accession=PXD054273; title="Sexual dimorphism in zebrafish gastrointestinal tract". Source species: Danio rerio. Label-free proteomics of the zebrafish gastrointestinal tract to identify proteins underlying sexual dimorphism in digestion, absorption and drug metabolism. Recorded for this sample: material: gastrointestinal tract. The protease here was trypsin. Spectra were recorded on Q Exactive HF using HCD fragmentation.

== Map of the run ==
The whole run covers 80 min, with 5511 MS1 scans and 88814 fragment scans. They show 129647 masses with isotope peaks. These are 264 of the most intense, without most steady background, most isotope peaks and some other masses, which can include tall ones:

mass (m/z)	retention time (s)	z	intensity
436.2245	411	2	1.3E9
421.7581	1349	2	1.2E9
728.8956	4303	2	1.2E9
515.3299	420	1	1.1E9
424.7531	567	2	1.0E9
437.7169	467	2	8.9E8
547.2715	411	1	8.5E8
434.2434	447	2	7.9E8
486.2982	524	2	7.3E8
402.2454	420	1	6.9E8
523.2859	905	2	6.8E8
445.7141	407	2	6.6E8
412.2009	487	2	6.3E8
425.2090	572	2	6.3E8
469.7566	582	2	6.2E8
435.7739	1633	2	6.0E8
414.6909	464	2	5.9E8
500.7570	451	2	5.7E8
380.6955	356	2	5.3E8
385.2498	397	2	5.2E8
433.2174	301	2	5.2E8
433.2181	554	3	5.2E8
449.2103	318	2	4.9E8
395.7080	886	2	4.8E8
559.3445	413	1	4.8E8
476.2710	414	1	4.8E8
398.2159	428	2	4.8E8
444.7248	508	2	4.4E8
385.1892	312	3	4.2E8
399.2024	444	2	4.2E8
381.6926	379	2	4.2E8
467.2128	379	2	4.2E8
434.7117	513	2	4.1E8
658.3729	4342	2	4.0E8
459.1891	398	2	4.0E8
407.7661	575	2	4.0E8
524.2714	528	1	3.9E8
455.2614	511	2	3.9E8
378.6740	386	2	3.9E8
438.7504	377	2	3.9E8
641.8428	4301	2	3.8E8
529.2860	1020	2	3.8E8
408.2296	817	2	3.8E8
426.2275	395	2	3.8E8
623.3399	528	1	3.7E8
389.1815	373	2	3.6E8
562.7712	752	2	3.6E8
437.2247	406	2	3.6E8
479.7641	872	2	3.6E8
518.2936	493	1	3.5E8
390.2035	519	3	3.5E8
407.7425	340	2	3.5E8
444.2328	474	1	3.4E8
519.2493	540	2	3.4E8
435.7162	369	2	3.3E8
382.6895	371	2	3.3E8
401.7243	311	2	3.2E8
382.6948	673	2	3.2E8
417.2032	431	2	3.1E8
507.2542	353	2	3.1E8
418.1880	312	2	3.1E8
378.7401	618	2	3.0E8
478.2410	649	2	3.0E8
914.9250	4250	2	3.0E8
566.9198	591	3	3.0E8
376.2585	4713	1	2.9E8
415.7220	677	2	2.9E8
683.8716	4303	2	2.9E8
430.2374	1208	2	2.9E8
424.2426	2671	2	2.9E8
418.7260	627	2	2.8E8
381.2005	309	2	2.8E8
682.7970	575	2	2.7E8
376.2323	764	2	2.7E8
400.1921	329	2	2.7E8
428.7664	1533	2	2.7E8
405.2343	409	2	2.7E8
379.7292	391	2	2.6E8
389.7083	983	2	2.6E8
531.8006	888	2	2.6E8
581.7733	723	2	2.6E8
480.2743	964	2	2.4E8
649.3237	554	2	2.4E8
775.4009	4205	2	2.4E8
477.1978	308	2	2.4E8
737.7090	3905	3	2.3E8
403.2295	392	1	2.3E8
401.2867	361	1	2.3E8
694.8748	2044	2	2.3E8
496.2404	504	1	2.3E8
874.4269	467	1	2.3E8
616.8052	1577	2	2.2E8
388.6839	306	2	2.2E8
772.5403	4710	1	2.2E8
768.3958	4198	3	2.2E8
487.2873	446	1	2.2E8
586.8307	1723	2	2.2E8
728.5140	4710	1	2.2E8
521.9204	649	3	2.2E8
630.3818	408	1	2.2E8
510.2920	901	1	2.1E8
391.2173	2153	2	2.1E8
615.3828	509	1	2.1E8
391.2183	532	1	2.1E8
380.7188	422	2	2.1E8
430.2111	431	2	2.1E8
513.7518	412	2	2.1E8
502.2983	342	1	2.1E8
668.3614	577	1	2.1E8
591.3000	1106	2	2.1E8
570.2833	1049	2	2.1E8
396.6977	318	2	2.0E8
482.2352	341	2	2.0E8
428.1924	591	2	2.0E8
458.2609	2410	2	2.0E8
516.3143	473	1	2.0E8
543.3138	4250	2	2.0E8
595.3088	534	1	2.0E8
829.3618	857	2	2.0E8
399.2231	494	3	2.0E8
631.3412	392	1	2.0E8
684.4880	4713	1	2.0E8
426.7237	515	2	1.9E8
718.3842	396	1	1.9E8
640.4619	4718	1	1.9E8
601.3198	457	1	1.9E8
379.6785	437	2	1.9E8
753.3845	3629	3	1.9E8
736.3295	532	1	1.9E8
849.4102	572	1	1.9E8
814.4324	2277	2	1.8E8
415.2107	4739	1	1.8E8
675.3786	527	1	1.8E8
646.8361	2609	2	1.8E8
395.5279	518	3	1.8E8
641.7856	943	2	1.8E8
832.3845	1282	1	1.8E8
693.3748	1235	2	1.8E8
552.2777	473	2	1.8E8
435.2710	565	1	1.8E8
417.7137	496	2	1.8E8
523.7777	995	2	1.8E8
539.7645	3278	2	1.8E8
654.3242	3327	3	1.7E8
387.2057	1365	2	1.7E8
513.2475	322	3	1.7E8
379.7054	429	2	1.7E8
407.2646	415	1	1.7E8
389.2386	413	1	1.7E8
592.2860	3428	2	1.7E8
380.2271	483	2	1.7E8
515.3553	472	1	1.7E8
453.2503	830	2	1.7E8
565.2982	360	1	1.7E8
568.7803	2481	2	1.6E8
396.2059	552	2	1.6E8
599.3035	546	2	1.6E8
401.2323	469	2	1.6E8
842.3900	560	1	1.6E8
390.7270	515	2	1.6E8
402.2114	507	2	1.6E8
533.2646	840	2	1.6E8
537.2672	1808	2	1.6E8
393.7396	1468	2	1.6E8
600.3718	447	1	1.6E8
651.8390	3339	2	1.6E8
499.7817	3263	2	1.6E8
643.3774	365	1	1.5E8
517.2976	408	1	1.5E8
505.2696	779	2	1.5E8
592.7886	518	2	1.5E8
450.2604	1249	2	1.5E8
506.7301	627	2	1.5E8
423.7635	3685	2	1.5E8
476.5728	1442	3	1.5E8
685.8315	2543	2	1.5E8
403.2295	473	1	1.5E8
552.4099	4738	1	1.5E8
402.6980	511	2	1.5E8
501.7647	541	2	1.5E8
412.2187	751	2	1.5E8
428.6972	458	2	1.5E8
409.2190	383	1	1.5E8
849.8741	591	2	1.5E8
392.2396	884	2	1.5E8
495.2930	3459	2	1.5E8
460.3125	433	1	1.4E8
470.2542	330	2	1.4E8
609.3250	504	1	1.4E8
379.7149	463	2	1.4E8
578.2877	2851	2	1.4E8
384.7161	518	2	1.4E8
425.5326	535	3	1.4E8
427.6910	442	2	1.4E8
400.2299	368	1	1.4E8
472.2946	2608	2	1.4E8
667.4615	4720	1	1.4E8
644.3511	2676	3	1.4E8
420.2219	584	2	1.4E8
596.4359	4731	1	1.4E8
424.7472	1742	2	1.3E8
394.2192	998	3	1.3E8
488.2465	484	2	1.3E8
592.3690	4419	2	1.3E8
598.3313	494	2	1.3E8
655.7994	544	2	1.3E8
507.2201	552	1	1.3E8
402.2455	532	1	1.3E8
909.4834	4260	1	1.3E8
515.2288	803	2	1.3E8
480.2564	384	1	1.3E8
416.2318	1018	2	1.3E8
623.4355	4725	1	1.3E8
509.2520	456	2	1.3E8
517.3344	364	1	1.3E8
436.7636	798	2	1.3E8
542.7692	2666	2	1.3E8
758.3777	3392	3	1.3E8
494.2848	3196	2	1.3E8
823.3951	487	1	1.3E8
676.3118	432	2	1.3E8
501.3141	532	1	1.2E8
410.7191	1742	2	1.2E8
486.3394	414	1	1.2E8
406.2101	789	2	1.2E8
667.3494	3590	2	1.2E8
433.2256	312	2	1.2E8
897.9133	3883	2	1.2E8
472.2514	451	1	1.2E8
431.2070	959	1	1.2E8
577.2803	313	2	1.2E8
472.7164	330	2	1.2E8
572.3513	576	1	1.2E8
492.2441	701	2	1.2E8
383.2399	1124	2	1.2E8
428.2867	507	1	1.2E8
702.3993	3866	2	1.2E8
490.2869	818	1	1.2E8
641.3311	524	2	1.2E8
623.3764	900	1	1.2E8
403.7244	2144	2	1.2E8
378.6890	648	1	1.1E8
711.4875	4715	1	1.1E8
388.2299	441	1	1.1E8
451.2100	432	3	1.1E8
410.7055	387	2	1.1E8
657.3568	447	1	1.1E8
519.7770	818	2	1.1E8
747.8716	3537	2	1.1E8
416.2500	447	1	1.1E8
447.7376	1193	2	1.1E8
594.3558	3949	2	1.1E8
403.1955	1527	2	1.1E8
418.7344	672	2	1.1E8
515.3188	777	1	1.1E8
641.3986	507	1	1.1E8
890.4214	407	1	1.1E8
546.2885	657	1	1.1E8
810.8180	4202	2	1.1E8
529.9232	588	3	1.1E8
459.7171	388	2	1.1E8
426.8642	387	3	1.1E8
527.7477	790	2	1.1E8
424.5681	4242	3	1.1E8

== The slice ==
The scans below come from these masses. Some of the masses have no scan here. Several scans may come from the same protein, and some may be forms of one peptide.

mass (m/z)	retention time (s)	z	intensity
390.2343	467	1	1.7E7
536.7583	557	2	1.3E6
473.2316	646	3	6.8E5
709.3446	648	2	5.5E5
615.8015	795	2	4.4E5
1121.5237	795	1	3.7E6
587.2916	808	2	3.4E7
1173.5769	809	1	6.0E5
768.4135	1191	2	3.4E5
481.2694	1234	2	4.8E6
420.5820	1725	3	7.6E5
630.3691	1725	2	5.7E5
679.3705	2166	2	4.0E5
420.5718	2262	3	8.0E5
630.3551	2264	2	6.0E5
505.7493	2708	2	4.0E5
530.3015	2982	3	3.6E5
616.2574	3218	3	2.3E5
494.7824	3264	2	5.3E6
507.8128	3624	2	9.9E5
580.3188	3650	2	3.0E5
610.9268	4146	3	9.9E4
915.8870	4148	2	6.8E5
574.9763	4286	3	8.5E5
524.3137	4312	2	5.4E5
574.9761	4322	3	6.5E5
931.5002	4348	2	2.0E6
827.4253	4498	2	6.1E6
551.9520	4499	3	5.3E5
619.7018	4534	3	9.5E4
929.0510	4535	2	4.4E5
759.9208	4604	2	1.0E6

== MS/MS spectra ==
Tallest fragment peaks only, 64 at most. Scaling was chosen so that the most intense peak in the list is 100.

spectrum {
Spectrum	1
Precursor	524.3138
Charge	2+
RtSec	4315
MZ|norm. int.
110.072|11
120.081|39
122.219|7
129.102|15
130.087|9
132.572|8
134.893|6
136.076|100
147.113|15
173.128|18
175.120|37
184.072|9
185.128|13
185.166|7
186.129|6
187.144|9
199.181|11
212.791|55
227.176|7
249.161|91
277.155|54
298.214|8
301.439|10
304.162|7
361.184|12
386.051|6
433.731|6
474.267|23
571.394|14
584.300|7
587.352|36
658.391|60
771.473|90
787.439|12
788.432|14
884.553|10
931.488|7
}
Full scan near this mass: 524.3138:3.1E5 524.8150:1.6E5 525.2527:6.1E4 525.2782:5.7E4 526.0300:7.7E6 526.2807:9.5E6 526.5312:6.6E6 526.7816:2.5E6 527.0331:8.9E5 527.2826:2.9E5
Proposed sequence: YLLALLADR (confidence 0.99)
Marked peaks: immonium Y at 136.076; y_1 at 175.120; internal-LA at 185.128; internal-LL-CO at 199.181; internal-LL at 227.176; a_2 at 249.161; b_2 at 277.155; internal-LLA at 298.214; y_3 at 361.184; y_4 at 474.267; y_5 at 587.352; y_6 at 658.391; y_7 at 771.473; y_8 at 884.553

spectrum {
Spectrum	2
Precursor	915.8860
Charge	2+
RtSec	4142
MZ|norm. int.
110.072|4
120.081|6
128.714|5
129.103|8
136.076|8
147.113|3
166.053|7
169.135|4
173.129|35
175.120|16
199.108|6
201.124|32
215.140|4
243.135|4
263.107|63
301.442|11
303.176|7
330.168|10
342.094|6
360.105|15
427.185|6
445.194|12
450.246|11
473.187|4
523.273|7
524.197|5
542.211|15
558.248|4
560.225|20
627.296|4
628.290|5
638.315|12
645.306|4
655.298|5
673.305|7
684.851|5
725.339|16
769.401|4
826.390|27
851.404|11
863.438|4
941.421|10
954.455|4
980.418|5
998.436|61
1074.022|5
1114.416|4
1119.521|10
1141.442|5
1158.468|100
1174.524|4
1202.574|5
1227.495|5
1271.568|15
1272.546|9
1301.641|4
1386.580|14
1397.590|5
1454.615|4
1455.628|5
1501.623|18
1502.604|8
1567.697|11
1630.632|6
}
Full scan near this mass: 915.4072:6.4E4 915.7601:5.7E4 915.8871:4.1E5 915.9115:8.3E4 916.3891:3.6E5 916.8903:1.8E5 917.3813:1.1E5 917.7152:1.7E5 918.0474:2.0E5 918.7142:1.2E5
Proposed sequence: SLEDDIC(cam)GDTSGMFQR (confidence 0.99)
Marked peaks: immonium F at 120.081; a_2 at 173.129; y_1 at 175.120; b_2 at 201.124; internal-LE-CO at 215.140; internal-LE at 243.135; y_2 at 303.176; b_3 at 330.168; internal-EDD-H2O at 342.094; internal-EDD at 360.105; b_4-H2O at 427.185; b_4 at 445.194; y_3 at 450.246; internal-LEDD at 473.187; b_5-H2O at 542.211; b_5 at 560.225; y_5 at 638.315; b_6-H2O at 655.298; b_6 at 673.305; y_6 at 725.339; y_7 at 826.390; y_8 at 941.421; y_9-H2O at 980.418; y_9 at 998.436; y_10-NH3 at 1141.442; y_10 at 1158.468; y_11 at 1271.568; y_12 at 1386.580; y_13 at 1501.623; y_14 at 1630.632

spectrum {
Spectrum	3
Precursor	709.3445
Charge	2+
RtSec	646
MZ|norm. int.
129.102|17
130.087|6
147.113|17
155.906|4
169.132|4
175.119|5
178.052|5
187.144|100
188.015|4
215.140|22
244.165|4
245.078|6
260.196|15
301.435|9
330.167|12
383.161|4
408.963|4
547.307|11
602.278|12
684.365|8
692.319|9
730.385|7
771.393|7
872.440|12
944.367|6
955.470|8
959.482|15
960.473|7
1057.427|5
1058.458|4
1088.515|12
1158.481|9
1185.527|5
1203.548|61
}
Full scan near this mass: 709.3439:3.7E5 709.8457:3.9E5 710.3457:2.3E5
Proposed sequence: TIDESTSHTGEIK (confidence 0.99)
Marked peaks: y_1-H2O at 129.102; y_1-NH3 at 130.087; y_1 at 147.113; a_2 at 187.144; b_2 at 215.140; internal-DE at 245.078; y_2 at 260.196; b_3 at 330.167; y_5 at 547.307; y_11^2 at 602.278; y_6 at 684.365; y_7 at 771.393; y_8 at 872.440; y_9 at 959.482; y_10 at 1088.515; b_11 at 1158.481; y_11-H2O at 1185.527; y_11 at 1203.548

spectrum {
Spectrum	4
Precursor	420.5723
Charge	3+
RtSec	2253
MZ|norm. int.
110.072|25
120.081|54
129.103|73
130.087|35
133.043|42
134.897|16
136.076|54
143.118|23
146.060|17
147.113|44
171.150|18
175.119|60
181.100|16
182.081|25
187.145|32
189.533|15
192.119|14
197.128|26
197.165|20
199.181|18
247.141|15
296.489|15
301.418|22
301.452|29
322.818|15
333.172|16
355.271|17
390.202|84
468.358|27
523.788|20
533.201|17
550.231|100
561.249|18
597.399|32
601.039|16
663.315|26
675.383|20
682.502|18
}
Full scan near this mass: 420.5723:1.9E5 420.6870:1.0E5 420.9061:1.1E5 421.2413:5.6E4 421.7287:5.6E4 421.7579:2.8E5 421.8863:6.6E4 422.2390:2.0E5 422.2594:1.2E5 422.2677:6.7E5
Proposed sequence: KILLELC(cam)GGEK (confidence 0.99)
Marked peaks: y_1-H2O at 129.103; y_1-NH3 at 130.087; immonium C(cam) at 133.043; y_1 at 147.113; y_3 at 333.172; b_3 at 355.271; y_4 at 390.202; b_4 at 468.358; y_5-NH3 at 533.201; y_5 at 550.231; b_5 at 597.399; y_6 at 663.315

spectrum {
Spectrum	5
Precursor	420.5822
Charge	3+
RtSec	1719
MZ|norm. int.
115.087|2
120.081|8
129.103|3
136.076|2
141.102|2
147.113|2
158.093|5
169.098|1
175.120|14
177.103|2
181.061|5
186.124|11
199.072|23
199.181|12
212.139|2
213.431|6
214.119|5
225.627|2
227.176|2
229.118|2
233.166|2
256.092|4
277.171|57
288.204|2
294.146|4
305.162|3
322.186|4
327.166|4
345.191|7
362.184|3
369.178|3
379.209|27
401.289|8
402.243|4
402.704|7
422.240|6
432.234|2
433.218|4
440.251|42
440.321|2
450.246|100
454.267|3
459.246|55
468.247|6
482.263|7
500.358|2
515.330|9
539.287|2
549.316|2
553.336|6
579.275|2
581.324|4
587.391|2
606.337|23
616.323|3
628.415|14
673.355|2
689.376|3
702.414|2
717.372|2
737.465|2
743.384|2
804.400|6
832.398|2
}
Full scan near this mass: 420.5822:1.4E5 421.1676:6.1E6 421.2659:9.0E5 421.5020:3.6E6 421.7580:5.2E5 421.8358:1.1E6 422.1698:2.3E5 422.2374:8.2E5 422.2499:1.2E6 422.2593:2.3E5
Proposed sequence: KGLGTTDSVLIR (confidence 0.99)
Marked peaks: b_3-H2O^2 at 141.102; y_1-NH3 at 158.093; b_2-NH3 at 169.098; y_1 at 175.120; b_2 at 186.124; y_2 at 288.204; y_3 at 401.289; b_5-NH3 at 440.251; y_4 at 500.358; y_5 at 587.391; b_7 at 673.355; y_6 at 702.414

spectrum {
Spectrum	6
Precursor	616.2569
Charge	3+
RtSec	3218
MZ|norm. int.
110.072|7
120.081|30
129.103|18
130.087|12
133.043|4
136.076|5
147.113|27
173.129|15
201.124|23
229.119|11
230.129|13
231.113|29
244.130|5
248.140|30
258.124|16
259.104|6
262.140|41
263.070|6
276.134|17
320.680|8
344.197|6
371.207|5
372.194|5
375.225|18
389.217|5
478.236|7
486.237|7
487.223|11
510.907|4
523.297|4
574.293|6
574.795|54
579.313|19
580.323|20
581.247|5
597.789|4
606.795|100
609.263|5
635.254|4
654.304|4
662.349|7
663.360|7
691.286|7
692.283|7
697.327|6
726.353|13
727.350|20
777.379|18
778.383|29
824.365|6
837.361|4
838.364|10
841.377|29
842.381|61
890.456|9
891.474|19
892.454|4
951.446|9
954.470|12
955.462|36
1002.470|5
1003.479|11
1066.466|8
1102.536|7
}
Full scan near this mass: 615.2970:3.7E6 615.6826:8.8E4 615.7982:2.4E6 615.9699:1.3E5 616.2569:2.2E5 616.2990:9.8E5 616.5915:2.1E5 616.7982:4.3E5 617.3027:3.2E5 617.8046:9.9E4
Against scan 2, this peptide measures about 15.99 Da heavier. Recurring here: scan 2's b_2. Moved by the same mass: that scan's y_5 to 654.304, y_7 to 842.381.
Proposed sequence: SLEDDIC(cam)GDTSGM(ox)FQR (confidence 0.60)
Marked peaks: immonium F at 120.081; immonium C(cam) at 133.043; a_2 at 173.129; b_2 at 201.124; y_5 at 654.304; y_7-CH4SO at 778.383; y_7-H2O at 824.365; y_7 at 842.381
Probably co-isolated: QFIDM(ox)GFIDK/2 at m/z 615.30, with y_1 at 147.113; y_2 at 262.140; b_2 at 276.134; y_3 at 375.225; b_3 at 389.217; y_5 at 579.313; y_6 at 726.353; y_7 at 841.377

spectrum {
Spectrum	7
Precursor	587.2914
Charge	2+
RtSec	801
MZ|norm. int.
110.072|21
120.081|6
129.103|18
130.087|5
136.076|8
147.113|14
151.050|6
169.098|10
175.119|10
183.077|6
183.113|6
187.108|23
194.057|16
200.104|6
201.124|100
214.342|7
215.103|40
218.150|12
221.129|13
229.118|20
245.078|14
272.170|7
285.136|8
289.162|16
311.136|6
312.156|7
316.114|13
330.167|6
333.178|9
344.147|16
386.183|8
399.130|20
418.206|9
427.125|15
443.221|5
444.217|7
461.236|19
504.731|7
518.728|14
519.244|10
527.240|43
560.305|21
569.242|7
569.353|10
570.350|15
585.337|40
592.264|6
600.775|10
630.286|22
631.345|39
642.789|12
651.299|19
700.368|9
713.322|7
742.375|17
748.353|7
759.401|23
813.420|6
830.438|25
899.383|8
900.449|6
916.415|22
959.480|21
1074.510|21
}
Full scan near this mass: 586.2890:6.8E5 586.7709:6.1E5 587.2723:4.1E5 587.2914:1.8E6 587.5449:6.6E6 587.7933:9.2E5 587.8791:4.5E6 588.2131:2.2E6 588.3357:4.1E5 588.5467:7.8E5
Proposed sequence: VDEAQAVQDAK (confidence 0.99)
Marked peaks: y_1-H2O at 129.103; y_1-NH3 at 130.087; y_1 at 147.113; a_2 at 187.108; internal-AQ at 200.104; y_2-NH3 at 201.124; b_2 at 215.103; y_2 at 218.150; internal-DE at 245.078; internal-DEA at 316.114; y_3 at 333.178; b_3 at 344.147; y_4-H2O at 443.221; y_4 at 461.236; y_5 at 560.305; y_6 at 631.345; y_7-NH3 at 742.375; y_7 at 759.401; y_8 at 830.438; y_9 at 959.480; y_10 at 1074.510

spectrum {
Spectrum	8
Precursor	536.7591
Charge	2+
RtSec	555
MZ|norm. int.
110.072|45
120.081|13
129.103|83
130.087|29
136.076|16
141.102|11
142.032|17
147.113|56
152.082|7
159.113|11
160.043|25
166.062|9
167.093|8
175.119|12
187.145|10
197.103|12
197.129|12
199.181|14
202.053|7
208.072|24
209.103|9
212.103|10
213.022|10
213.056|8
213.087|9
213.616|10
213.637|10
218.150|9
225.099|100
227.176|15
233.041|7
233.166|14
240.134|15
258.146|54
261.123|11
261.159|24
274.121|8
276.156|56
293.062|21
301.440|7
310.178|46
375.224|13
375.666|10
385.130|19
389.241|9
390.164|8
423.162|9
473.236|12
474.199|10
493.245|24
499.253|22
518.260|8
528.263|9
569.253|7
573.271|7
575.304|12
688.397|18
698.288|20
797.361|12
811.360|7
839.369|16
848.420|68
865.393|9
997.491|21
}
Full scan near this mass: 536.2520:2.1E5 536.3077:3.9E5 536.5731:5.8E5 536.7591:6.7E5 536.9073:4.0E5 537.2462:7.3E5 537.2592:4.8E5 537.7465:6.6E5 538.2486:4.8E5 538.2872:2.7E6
Proposed sequence: SHC(cam)IAEVEK (confidence 0.99)
Marked peaks: immonium H at 110.072; y_1-H2O at 129.103; y_1-NH3 at 130.087; y_1 at 147.113; a_2 at 197.103; b_2 at 225.099; y_2-H2O at 258.146; internal-C(cam)I at 274.121; y_2 at 276.156; y_3 at 375.224; b_3 at 385.130; internal-C(cam)IAE at 474.199; y_8^2 at 493.245; b_5 at 569.253; y_5 at 575.304; y_6 at 688.397; b_6 at 698.288; b_7 at 797.361; y_7 at 848.420

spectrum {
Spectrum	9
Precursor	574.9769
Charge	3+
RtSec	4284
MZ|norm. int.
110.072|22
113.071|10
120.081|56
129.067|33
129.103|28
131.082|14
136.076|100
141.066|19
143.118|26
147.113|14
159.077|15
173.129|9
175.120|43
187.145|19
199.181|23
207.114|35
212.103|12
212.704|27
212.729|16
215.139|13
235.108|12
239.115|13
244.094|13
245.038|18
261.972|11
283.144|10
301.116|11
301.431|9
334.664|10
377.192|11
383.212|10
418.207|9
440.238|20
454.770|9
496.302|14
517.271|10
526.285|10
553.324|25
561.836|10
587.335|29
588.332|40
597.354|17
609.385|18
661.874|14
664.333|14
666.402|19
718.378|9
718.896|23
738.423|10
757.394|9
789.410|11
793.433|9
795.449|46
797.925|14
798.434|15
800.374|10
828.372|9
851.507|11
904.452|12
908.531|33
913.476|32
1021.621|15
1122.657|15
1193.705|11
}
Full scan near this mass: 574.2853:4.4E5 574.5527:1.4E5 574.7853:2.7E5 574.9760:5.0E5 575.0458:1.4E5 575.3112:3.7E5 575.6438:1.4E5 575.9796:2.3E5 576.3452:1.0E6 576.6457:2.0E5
Proposed sequence: GAGTNEATIIEILAH(cam)R (confidence 0.60); alternatively GAGTNEATIIE(cam)ILAHR (confidence 0.15)
Same sequence; the site is what is uncertain.
Marked peaks, assuming the first: immonium H at 110.072; b_2 at 129.067; y_1 at 175.120; y_3 at 440.238; y_7^2 at 454.770; y_4 at 553.324; y_9^2 at 561.836; y_10^2 at 597.354; y_11^2 at 661.874; y_5 at 666.402; y_12^2 at 718.896; y_14-NH3^2 at 789.410; y_6 at 795.449; y_14^2 at 797.925; y_14^2+i at 798.434; y_7 at 908.531; y_8 at 1021.621; y_9 at 1122.657; y_10 at 1193.705

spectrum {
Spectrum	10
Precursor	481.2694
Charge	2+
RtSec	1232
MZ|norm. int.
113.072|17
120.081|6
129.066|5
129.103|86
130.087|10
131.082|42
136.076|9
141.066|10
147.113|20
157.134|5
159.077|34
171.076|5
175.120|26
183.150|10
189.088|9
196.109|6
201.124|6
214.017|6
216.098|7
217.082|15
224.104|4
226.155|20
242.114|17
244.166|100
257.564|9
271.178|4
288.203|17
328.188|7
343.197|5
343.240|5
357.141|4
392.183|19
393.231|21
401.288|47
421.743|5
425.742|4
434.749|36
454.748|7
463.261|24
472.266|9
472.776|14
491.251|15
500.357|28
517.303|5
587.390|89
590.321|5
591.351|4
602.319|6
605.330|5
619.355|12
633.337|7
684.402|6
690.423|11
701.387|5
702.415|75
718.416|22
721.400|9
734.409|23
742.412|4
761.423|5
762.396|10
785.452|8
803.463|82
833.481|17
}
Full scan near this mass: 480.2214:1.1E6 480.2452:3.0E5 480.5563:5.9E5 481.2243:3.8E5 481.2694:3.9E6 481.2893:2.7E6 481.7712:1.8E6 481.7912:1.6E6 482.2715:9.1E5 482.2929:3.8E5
Compared with scan 5, this peptide measures about 298.20 Da lighter. The peaks in common include that scan's y_1, y_2, y_3, y_4, y_5 and y_6.
Proposed sequence: GTTDSVLIR (confidence 0.99)
Marked peaks: a_2 at 131.082; b_2-H2O at 141.066; b_2 at 159.077; y_1 at 175.120; internal-TD-CO at 189.088; internal-TD at 217.082; b_3-H2O at 242.114; y_2-NH3 at 271.178; y_2 at 288.203; y_6-NH3^2 at 343.197; b_4-H2O at 357.141; y_7-H2O^2 at 393.231; y_3 at 401.288; parent-H2O^2 at 472.266; y_4 at 500.357; y_5 at 587.390; y_6-H2O at 684.402; y_6 at 702.415; y_7-H2O at 785.452; y_7 at 803.463

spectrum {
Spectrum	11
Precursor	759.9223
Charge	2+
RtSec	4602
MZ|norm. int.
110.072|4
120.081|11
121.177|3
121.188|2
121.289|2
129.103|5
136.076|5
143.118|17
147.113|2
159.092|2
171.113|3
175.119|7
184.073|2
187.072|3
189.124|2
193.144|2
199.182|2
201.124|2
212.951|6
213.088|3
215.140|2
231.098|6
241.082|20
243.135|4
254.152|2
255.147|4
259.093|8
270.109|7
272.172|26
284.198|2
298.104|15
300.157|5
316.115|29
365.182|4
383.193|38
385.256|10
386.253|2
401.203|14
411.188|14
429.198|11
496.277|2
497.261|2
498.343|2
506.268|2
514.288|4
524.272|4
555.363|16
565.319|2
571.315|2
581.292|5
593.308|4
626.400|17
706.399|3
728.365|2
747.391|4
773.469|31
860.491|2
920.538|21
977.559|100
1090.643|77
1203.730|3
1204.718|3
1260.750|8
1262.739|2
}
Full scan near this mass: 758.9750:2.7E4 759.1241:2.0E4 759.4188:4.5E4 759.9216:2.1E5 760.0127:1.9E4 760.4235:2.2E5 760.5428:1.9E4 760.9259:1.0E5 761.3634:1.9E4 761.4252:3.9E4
Proposed sequence: EEGILGFFAGLIPR (confidence 0.99)
Marked peaks: immonium F at 120.081; internal-GI-CO at 143.118; internal-GI at 171.113; y_1 at 175.119; internal-EG at 187.072; a_2 at 231.098; b_2-H2O at 241.082; y_2-NH3 at 255.147; b_2 at 259.093; y_2 at 272.172; internal-GIL at 284.198; b_3-H2O at 298.104; internal-EGI at 300.157; b_3 at 316.115; y_3 at 385.256; a_4 at 401.203; b_4-H2O at 411.188; b_4 at 429.198; y_4 at 498.343; b_5-H2O at 524.272; y_5 at 555.363; b_6-H2O at 581.292; y_6 at 626.400; b_7-H2O at 728.365; y_7 at 773.469; y_8 at 920.538; y_9 at 977.559; y_10 at 1090.643; y_11 at 1203.730; y_12 at 1260.750

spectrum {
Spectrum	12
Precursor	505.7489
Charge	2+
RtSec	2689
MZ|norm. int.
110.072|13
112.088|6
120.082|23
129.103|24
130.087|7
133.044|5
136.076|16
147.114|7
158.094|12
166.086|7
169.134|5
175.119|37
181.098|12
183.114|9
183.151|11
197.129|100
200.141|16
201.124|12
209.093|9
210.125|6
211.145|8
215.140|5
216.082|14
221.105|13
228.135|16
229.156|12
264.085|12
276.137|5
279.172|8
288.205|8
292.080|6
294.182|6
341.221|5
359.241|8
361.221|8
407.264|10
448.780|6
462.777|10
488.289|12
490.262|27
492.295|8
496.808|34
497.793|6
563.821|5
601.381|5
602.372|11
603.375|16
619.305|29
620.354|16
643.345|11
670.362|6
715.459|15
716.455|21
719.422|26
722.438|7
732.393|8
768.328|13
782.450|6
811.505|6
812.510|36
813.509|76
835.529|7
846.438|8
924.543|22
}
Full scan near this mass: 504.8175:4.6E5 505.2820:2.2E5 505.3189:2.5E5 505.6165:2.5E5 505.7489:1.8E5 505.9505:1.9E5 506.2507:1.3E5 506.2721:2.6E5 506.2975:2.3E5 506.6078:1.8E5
Proposed sequence: C(cam)MVQFIGR (confidence 0.98)
Marked peaks: immonium R-NH3 at 112.088; immonium F at 120.082; a_1 at 133.044; y_1-NH3 at 158.094; y_1 at 175.119; a_2 at 264.085; b_2 at 292.080; y_4 at 492.295; y_5 at 620.354; y_6 at 719.422

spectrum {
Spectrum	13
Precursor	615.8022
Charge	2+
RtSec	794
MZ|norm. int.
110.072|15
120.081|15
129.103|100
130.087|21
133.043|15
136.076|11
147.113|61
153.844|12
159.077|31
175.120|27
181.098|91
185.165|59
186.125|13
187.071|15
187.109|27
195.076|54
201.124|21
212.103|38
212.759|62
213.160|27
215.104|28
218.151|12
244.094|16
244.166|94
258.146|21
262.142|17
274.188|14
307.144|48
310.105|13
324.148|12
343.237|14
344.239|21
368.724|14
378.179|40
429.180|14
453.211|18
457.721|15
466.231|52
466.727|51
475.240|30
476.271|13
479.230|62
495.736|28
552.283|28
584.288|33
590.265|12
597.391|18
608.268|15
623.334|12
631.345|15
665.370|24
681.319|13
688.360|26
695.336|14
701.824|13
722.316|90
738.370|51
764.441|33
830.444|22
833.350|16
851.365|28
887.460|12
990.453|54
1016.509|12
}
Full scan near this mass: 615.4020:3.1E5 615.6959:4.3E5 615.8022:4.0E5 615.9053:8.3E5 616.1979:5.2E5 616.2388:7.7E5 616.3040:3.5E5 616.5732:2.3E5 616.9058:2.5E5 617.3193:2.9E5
Proposed sequence: VDE(cam)AQAVQDAK (confidence 0.20); alternatively VDEAQAVQD(cam)AK (confidence 0.15)
Same sequence; the site is what is uncertain.
Marked peaks, assuming the first: y_1-H2O at 129.103; y_1-NH3 at 130.087; y_1 at 147.113; a_2 at 187.109; y_2-NH3 at 201.124; b_2 at 215.104; y_2 at 218.151; y_6 at 631.345; y_8 at 830.444; y_9 at 1016.509

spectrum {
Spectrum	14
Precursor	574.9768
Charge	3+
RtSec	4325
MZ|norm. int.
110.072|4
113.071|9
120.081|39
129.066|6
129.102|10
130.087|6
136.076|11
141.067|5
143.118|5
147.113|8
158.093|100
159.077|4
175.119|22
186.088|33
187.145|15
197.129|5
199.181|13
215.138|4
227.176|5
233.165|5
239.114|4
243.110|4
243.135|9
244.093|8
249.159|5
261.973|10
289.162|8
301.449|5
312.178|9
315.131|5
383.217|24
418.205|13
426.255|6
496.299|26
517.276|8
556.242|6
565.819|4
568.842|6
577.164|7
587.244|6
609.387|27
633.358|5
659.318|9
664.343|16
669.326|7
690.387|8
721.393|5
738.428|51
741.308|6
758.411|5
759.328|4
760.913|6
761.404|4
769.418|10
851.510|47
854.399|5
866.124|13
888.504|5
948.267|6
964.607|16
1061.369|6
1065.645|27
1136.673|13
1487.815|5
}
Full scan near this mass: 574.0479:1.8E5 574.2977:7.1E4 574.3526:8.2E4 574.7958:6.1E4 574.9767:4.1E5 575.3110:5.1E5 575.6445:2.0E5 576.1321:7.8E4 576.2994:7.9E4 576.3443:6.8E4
Proposed sequence: (cam)-GAGTNEATIIEILAHR (confidence 0.65)
Marked peaks: immonium H at 110.072; internal-AG at 129.066; internal-GT-H2O at 141.067; a_2 at 158.093; internal-GT at 159.077; y_1 at 175.119; b_2 at 186.088; internal-TI-CO at 187.145; internal-TI-H2O at 197.129; internal-II-CO at 199.181; internal-TI at 215.138; internal-II at 227.176; b_3 at 243.110; internal-IE at 243.135; internal-NE at 244.093; y_2 at 312.178; internal-NEA at 315.131; y_3 at 383.217; y_7^2 at 426.255; y_4 at 496.299; y_10^2 at 568.842; b_6 at 587.244; y_5 at 609.387; y_11^2 at 633.358; y_12^2 at 690.387; y_6-NH3 at 721.393; y_6 at 738.428; b_8-H2O at 741.308; b_8 at 759.328; y_14-NH3^2 at 760.913; y_14^2 at 769.418; y_7 at 851.510; b_9-H2O at 854.399; y_8 at 964.607; y_9 at 1065.645; y_10 at 1136.673

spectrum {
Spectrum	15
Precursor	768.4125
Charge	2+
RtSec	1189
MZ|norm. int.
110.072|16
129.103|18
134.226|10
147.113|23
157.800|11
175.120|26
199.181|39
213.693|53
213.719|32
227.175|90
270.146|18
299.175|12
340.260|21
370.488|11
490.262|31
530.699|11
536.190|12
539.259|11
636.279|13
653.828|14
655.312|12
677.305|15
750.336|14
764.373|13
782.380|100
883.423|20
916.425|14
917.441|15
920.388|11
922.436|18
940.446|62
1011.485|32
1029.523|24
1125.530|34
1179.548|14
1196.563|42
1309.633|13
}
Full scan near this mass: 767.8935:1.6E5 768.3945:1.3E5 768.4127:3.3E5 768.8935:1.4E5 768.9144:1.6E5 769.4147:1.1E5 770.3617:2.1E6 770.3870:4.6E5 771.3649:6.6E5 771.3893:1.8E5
Proposed sequence: ILLTAPSQGVEDHR (confidence 0.50)
Marked peaks: immonium H at 110.072; y_1 at 175.120; a_2 at 199.181; b_2 at 227.175; internal-TAP at 270.146; b_3 at 340.260; y_10-H2O^2 at 539.259; y_5 at 655.312; y_11-NH3 at 1179.548; y_11 at 1196.563; y_12 at 1309.633

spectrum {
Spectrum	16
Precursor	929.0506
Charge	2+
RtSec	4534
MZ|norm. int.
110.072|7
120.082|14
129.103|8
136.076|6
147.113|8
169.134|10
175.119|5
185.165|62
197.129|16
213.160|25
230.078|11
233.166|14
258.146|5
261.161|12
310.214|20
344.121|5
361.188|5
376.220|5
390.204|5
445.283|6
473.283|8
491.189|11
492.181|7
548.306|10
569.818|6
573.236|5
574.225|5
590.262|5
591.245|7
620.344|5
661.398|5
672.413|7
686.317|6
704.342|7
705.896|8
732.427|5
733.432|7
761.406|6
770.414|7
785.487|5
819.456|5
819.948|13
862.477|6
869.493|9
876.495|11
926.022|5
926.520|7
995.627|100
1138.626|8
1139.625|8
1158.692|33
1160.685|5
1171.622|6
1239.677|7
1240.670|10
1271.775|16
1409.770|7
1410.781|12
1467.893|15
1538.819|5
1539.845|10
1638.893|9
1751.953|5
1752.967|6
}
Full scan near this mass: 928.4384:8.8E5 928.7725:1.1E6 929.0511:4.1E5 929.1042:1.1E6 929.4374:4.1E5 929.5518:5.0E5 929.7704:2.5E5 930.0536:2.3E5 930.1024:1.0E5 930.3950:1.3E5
Proposed sequence: FLEPVLYPIISPIISR (confidence 0.99)
Marked peaks: immonium F at 120.082; immonium Y at 136.076; y_1 at 175.119; a_2 at 233.166; b_2 at 261.161; internal-PVL at 310.214; b_3 at 390.204; y_7 at 785.487; b_7 at 862.477; y_9 at 995.627; y_10 at 1158.692; y_11 at 1271.775; y_13 at 1467.893

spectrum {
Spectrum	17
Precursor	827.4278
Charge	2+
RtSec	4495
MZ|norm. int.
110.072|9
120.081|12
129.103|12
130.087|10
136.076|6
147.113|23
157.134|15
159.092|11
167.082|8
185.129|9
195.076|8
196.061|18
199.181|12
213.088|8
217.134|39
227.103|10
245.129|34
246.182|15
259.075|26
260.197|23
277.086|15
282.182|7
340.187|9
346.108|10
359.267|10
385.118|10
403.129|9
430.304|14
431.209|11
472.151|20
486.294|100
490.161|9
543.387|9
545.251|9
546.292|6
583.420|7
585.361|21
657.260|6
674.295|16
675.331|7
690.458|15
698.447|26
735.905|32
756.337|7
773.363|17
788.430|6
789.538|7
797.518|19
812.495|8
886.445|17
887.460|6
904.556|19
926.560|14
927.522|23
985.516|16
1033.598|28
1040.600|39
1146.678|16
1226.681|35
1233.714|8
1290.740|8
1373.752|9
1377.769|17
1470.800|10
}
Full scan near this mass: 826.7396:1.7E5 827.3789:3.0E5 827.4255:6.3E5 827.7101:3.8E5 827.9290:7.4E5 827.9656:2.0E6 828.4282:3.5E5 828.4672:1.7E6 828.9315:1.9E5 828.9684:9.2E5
Proposed sequence: EM(ox)SGSLEDVFLAIVK (confidence 0.99)
Marked peaks: immonium F at 120.081; y_1-H2O at 129.103; y_1-NH3 at 130.087; y_1 at 147.113; b_2-CH4SO at 213.088; y_2 at 246.182; b_2-H2O at 259.075; b_2 at 277.086; b_3-H2O at 346.108; y_3 at 359.267; b_4-H2O at 403.129; y_4 at 430.304; b_5-H2O at 490.161; y_5 at 543.387; y_6 at 690.458; y_8 at 904.556; y_9 at 1033.598; y_10 at 1146.678; y_11 at 1233.714; y_12 at 1290.740; y_13 at 1377.769
Probably co-isolated: ALPFWNEVIVPEIK/2 at m/z 827.97, with b_2 at 185.129; y_2 at 260.197; b_3 at 282.182; y_4 at 486.294; y_5 at 585.361; y_6 at 698.447; y_7 at 797.518; y_8 at 926.560; y_9 at 1040.600; y_10 at 1226.681; y_11 at 1373.752; y_12 at 1470.800

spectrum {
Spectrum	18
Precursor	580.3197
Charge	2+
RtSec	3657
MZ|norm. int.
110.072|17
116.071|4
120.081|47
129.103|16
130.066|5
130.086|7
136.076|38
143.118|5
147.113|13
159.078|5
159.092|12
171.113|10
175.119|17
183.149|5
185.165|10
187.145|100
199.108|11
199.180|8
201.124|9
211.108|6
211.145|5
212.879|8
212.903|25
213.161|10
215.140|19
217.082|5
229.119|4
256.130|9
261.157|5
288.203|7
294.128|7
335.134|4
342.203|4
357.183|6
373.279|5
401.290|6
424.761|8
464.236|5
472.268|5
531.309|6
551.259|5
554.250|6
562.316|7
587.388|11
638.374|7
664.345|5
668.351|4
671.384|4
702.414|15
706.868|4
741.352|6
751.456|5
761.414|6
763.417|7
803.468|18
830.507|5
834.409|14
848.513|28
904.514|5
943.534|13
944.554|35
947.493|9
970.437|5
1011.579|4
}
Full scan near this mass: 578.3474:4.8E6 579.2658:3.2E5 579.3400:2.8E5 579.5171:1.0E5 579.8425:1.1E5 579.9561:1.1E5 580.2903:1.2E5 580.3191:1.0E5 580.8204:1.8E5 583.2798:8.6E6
Compared with scan 5, the neutral mass is about 100.10 Da lighter. The peaks in common include that scan's y_1, y_2, y_3, y_5 and y_6.
Proposed sequence: (fo)-GLGTTDSVLIR (confidence 0.85)
Marked peaks: a_2 at 171.113; y_1 at 175.119; b_2 at 199.108; b_3 at 256.130; y_2 at 288.203; b_4 at 357.183; y_3 at 401.290; y_9-H2O^2 at 472.268; y_5 at 587.388; y_6 at 702.414; b_8-H2O at 741.352; y_7 at 803.468; y_8 at 904.514; y_9-H2O at 943.534

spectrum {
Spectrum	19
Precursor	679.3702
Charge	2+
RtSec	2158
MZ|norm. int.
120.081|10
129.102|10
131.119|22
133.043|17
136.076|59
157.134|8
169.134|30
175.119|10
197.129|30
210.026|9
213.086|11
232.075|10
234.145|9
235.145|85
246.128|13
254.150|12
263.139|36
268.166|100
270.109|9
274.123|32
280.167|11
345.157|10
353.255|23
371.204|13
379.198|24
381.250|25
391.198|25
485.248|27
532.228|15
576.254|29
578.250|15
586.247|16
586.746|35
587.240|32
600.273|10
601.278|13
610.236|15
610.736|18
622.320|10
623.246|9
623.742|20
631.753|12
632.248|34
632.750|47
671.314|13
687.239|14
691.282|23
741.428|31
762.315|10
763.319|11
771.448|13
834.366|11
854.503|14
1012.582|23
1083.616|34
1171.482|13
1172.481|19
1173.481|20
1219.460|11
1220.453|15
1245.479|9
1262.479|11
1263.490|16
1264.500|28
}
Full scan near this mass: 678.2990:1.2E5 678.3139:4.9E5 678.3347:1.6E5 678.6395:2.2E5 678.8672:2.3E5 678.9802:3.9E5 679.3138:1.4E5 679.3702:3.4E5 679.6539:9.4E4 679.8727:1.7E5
Proposed sequence: LC(cam)AGTIGTIVHSK selected as M+1 (confidence 0.90)
Marked peaks: y_1-H2O at 129.102; immonium C(cam) at 133.043; y_2 at 234.145; a_2 at 246.128; b_2 at 274.123; b_3 at 345.157; y_3 at 371.204; y_12^2 at 622.320; y_7 at 741.428; y_8 at 854.503; y_10 at 1012.582; y_11 at 1083.616

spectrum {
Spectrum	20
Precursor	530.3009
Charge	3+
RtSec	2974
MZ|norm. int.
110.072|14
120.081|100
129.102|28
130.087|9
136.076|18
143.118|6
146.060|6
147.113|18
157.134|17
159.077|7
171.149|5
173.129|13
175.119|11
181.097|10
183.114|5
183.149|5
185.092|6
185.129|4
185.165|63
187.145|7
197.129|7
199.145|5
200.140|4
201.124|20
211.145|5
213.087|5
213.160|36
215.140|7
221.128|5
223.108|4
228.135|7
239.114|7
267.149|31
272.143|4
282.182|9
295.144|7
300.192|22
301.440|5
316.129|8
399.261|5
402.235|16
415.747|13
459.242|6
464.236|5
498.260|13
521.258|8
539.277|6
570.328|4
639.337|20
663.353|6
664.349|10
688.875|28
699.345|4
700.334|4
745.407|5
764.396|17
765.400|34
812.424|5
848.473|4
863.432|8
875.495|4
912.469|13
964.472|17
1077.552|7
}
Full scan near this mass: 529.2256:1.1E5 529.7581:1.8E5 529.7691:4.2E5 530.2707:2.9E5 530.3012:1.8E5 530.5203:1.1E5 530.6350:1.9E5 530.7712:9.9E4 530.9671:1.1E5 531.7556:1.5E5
Proposed sequence: VLVSLLTAGRDESTK (confidence 0.99)
Marked peaks: y_1-H2O at 129.102; y_1-NH3 at 130.087; y_1 at 147.113; a_2 at 185.165; b_2 at 213.160; internal-LVS-H2O at 282.182; internal-LVS at 300.192; b_4 at 399.261; y_4 at 464.236; y_10^2 at 539.277; y_12^2 at 639.337; y_13^2 at 688.875; y_14^2 at 745.407; y_8 at 863.432; y_9 at 964.472; y_10 at 1077.552

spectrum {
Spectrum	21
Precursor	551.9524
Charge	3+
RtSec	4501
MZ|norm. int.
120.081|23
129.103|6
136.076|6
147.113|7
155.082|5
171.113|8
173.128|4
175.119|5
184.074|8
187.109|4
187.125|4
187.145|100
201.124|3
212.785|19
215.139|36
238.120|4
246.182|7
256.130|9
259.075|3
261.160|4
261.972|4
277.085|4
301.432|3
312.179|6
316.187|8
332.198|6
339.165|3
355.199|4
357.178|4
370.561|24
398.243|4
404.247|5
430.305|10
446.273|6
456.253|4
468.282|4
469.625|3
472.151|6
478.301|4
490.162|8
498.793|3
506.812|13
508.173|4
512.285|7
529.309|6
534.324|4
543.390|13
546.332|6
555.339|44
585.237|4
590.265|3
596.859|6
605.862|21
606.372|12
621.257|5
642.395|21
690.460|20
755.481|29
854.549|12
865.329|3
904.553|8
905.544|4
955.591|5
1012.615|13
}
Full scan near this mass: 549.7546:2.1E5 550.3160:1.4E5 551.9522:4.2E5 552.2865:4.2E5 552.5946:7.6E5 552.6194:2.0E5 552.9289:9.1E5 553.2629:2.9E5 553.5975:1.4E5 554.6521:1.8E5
The same neutral mass as scan 17, in a different charge state and at about the same time. Shared peaks include that scan's b_2, y_1, y_2, y_4, y_5, y_6 and y_8.
Proposed sequence: EM(ox)SGSLEDVFLAIVK (confidence 0.99)
Marked peaks: immonium F at 120.081; y_1-H2O at 129.103; y_1 at 147.113; y_2 at 246.182; b_2-H2O at 259.075; b_2 at 277.085; y_4 at 430.305; b_5-H2O at 490.162; b_5 at 508.173; y_5 at 543.390; b_6 at 621.257; y_6 at 690.460; b_8 at 865.329; y_8 at 904.553

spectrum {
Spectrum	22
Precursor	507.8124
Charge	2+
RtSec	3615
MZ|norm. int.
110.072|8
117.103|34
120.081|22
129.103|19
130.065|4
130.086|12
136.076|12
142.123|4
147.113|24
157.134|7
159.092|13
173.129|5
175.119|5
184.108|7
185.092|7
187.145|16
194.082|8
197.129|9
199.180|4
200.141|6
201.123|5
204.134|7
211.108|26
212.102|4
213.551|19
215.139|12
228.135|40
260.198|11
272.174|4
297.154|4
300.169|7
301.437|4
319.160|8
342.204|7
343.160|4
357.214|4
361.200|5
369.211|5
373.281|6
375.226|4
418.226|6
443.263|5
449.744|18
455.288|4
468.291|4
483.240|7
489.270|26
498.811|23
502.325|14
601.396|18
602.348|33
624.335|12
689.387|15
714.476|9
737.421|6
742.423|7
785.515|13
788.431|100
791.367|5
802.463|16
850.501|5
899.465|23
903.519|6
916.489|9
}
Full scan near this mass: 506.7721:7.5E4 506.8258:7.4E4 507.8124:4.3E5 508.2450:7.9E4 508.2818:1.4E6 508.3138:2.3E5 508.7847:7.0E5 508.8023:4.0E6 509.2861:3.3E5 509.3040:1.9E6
Proposed sequence: QTALVELLK (confidence 0.99)
Marked peaks: y_1-H2O at 129.103; y_1-NH3 at 130.086; y_1 at 147.113; b_2-H2O at 212.102; y_2 at 260.198; y_3 at 373.281; parent-H2O^2 at 498.811; y_4 at 502.325; y_5 at 601.396; b_6-H2O at 624.335; y_6 at 714.476; b_7-H2O at 737.421; y_7 at 785.515; b_8-H2O at 850.501
Probably co-isolated: LTLSALVDGK/2 at m/z 508.80, with y_2 at 204.134; b_2 at 215.139; y_3 at 319.160; y_6 at 602.348; y_7 at 689.387; y_8 at 802.463; y_9 at 903.519

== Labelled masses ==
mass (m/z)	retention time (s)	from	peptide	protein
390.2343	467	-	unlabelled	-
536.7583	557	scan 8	SHC(cam)IAEVEK	ALB of Bos taurus, a contaminant
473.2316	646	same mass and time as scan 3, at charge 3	TIDESTSHTGEIK	mtch2
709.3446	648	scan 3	TIDESTSHTGEIK	mtch2
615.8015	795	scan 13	VDE(cam)AQAVQDAK (only a guess)	anxa4, if the peptide is right
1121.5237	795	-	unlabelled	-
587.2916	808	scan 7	VDEAQAVQDAK	anxa4
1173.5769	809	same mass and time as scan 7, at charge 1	VDEAQAVQDAK	anxa4
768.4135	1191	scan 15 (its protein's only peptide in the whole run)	ILLTAPSQGVEDHR (uncertain)	gbp3, if the peptide is right (rests on one peptide)
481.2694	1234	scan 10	GTTDSVLIR	anxa4
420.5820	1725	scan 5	KGLGTTDSVLIR	anxa4
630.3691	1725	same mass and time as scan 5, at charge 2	KGLGTTDSVLIR	anxa4
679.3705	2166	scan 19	LC(cam)AGTIGTIVHSK selected as M+1	mtch2
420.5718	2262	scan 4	KILLELC(cam)GGEK	anxa4
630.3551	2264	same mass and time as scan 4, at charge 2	KILLELC(cam)GGEK	anxa4
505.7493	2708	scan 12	C(cam)MVQFIGR	mtch2
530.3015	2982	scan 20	VLVSLLTAGRDESTK	anxa4
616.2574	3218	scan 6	SLEDDIC(cam)GDTSGM(ox)FQR (uncertain)	anxa4, if the peptide is right
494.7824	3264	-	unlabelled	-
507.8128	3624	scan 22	QTALVELLK	ALB of Bos taurus, a contaminant
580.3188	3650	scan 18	(fo)-GLGTTDSVLIR	anxa4
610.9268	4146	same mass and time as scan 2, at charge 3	SLEDDIC(cam)GDTSGMFQR	anxa4
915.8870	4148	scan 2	SLEDDIC(cam)GDTSGMFQR	anxa4
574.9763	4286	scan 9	GAGTNEATIIEILAH(cam)R (uncertain)	anxa4, if the peptide is right
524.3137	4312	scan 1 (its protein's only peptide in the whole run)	YLLALLADR	malt2 (rests on one peptide)
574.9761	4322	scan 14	(cam)-GAGTNEATIIEILAHR (uncertain)	anxa4, if the peptide is right
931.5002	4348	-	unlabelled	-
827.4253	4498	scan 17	EM(ox)SGSLEDVFLAIVK	anxa4
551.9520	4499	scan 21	EM(ox)SGSLEDVFLAIVK	anxa4
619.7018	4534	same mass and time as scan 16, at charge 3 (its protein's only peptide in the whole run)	FLEPVLYPIISPIISR	UPF0729 protein C18orf32 homolog (P0C8Y2) (rests on one peptide)
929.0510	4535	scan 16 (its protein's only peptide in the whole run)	FLEPVLYPIISPIISR	UPF0729 protein C18orf32 homolog (P0C8Y2) (rests on one peptide)
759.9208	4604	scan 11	EEGILGFFAGLIPR	mtch2

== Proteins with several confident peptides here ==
- Scans 2, 4, 5, 7, 10, 17, 18, 20 and 21: 8 peptides of Annexin A4 isoform X1 (anxa4, A0AC58GJ28). These scans cover residues 137-178, 229-243, 261-272 and 311-321 of its 321 residues. Scans 6, 9, 13 and 14 may belong here too.
- Scans 3, 11, 12 and 19: 4 peptides of Mitochondrial carrier homolog 2 (mtch2, Q9PUL9). These scans cover residues 78-90, 145-152, 169-182 and 204-216 of its 300 residues.
- Scans 8 and 22: 2 peptides of Albumin (ALB, P02769, Bos taurus), a common contaminant. These scans cover residues 310-318 and 549-557 of its 607 residues.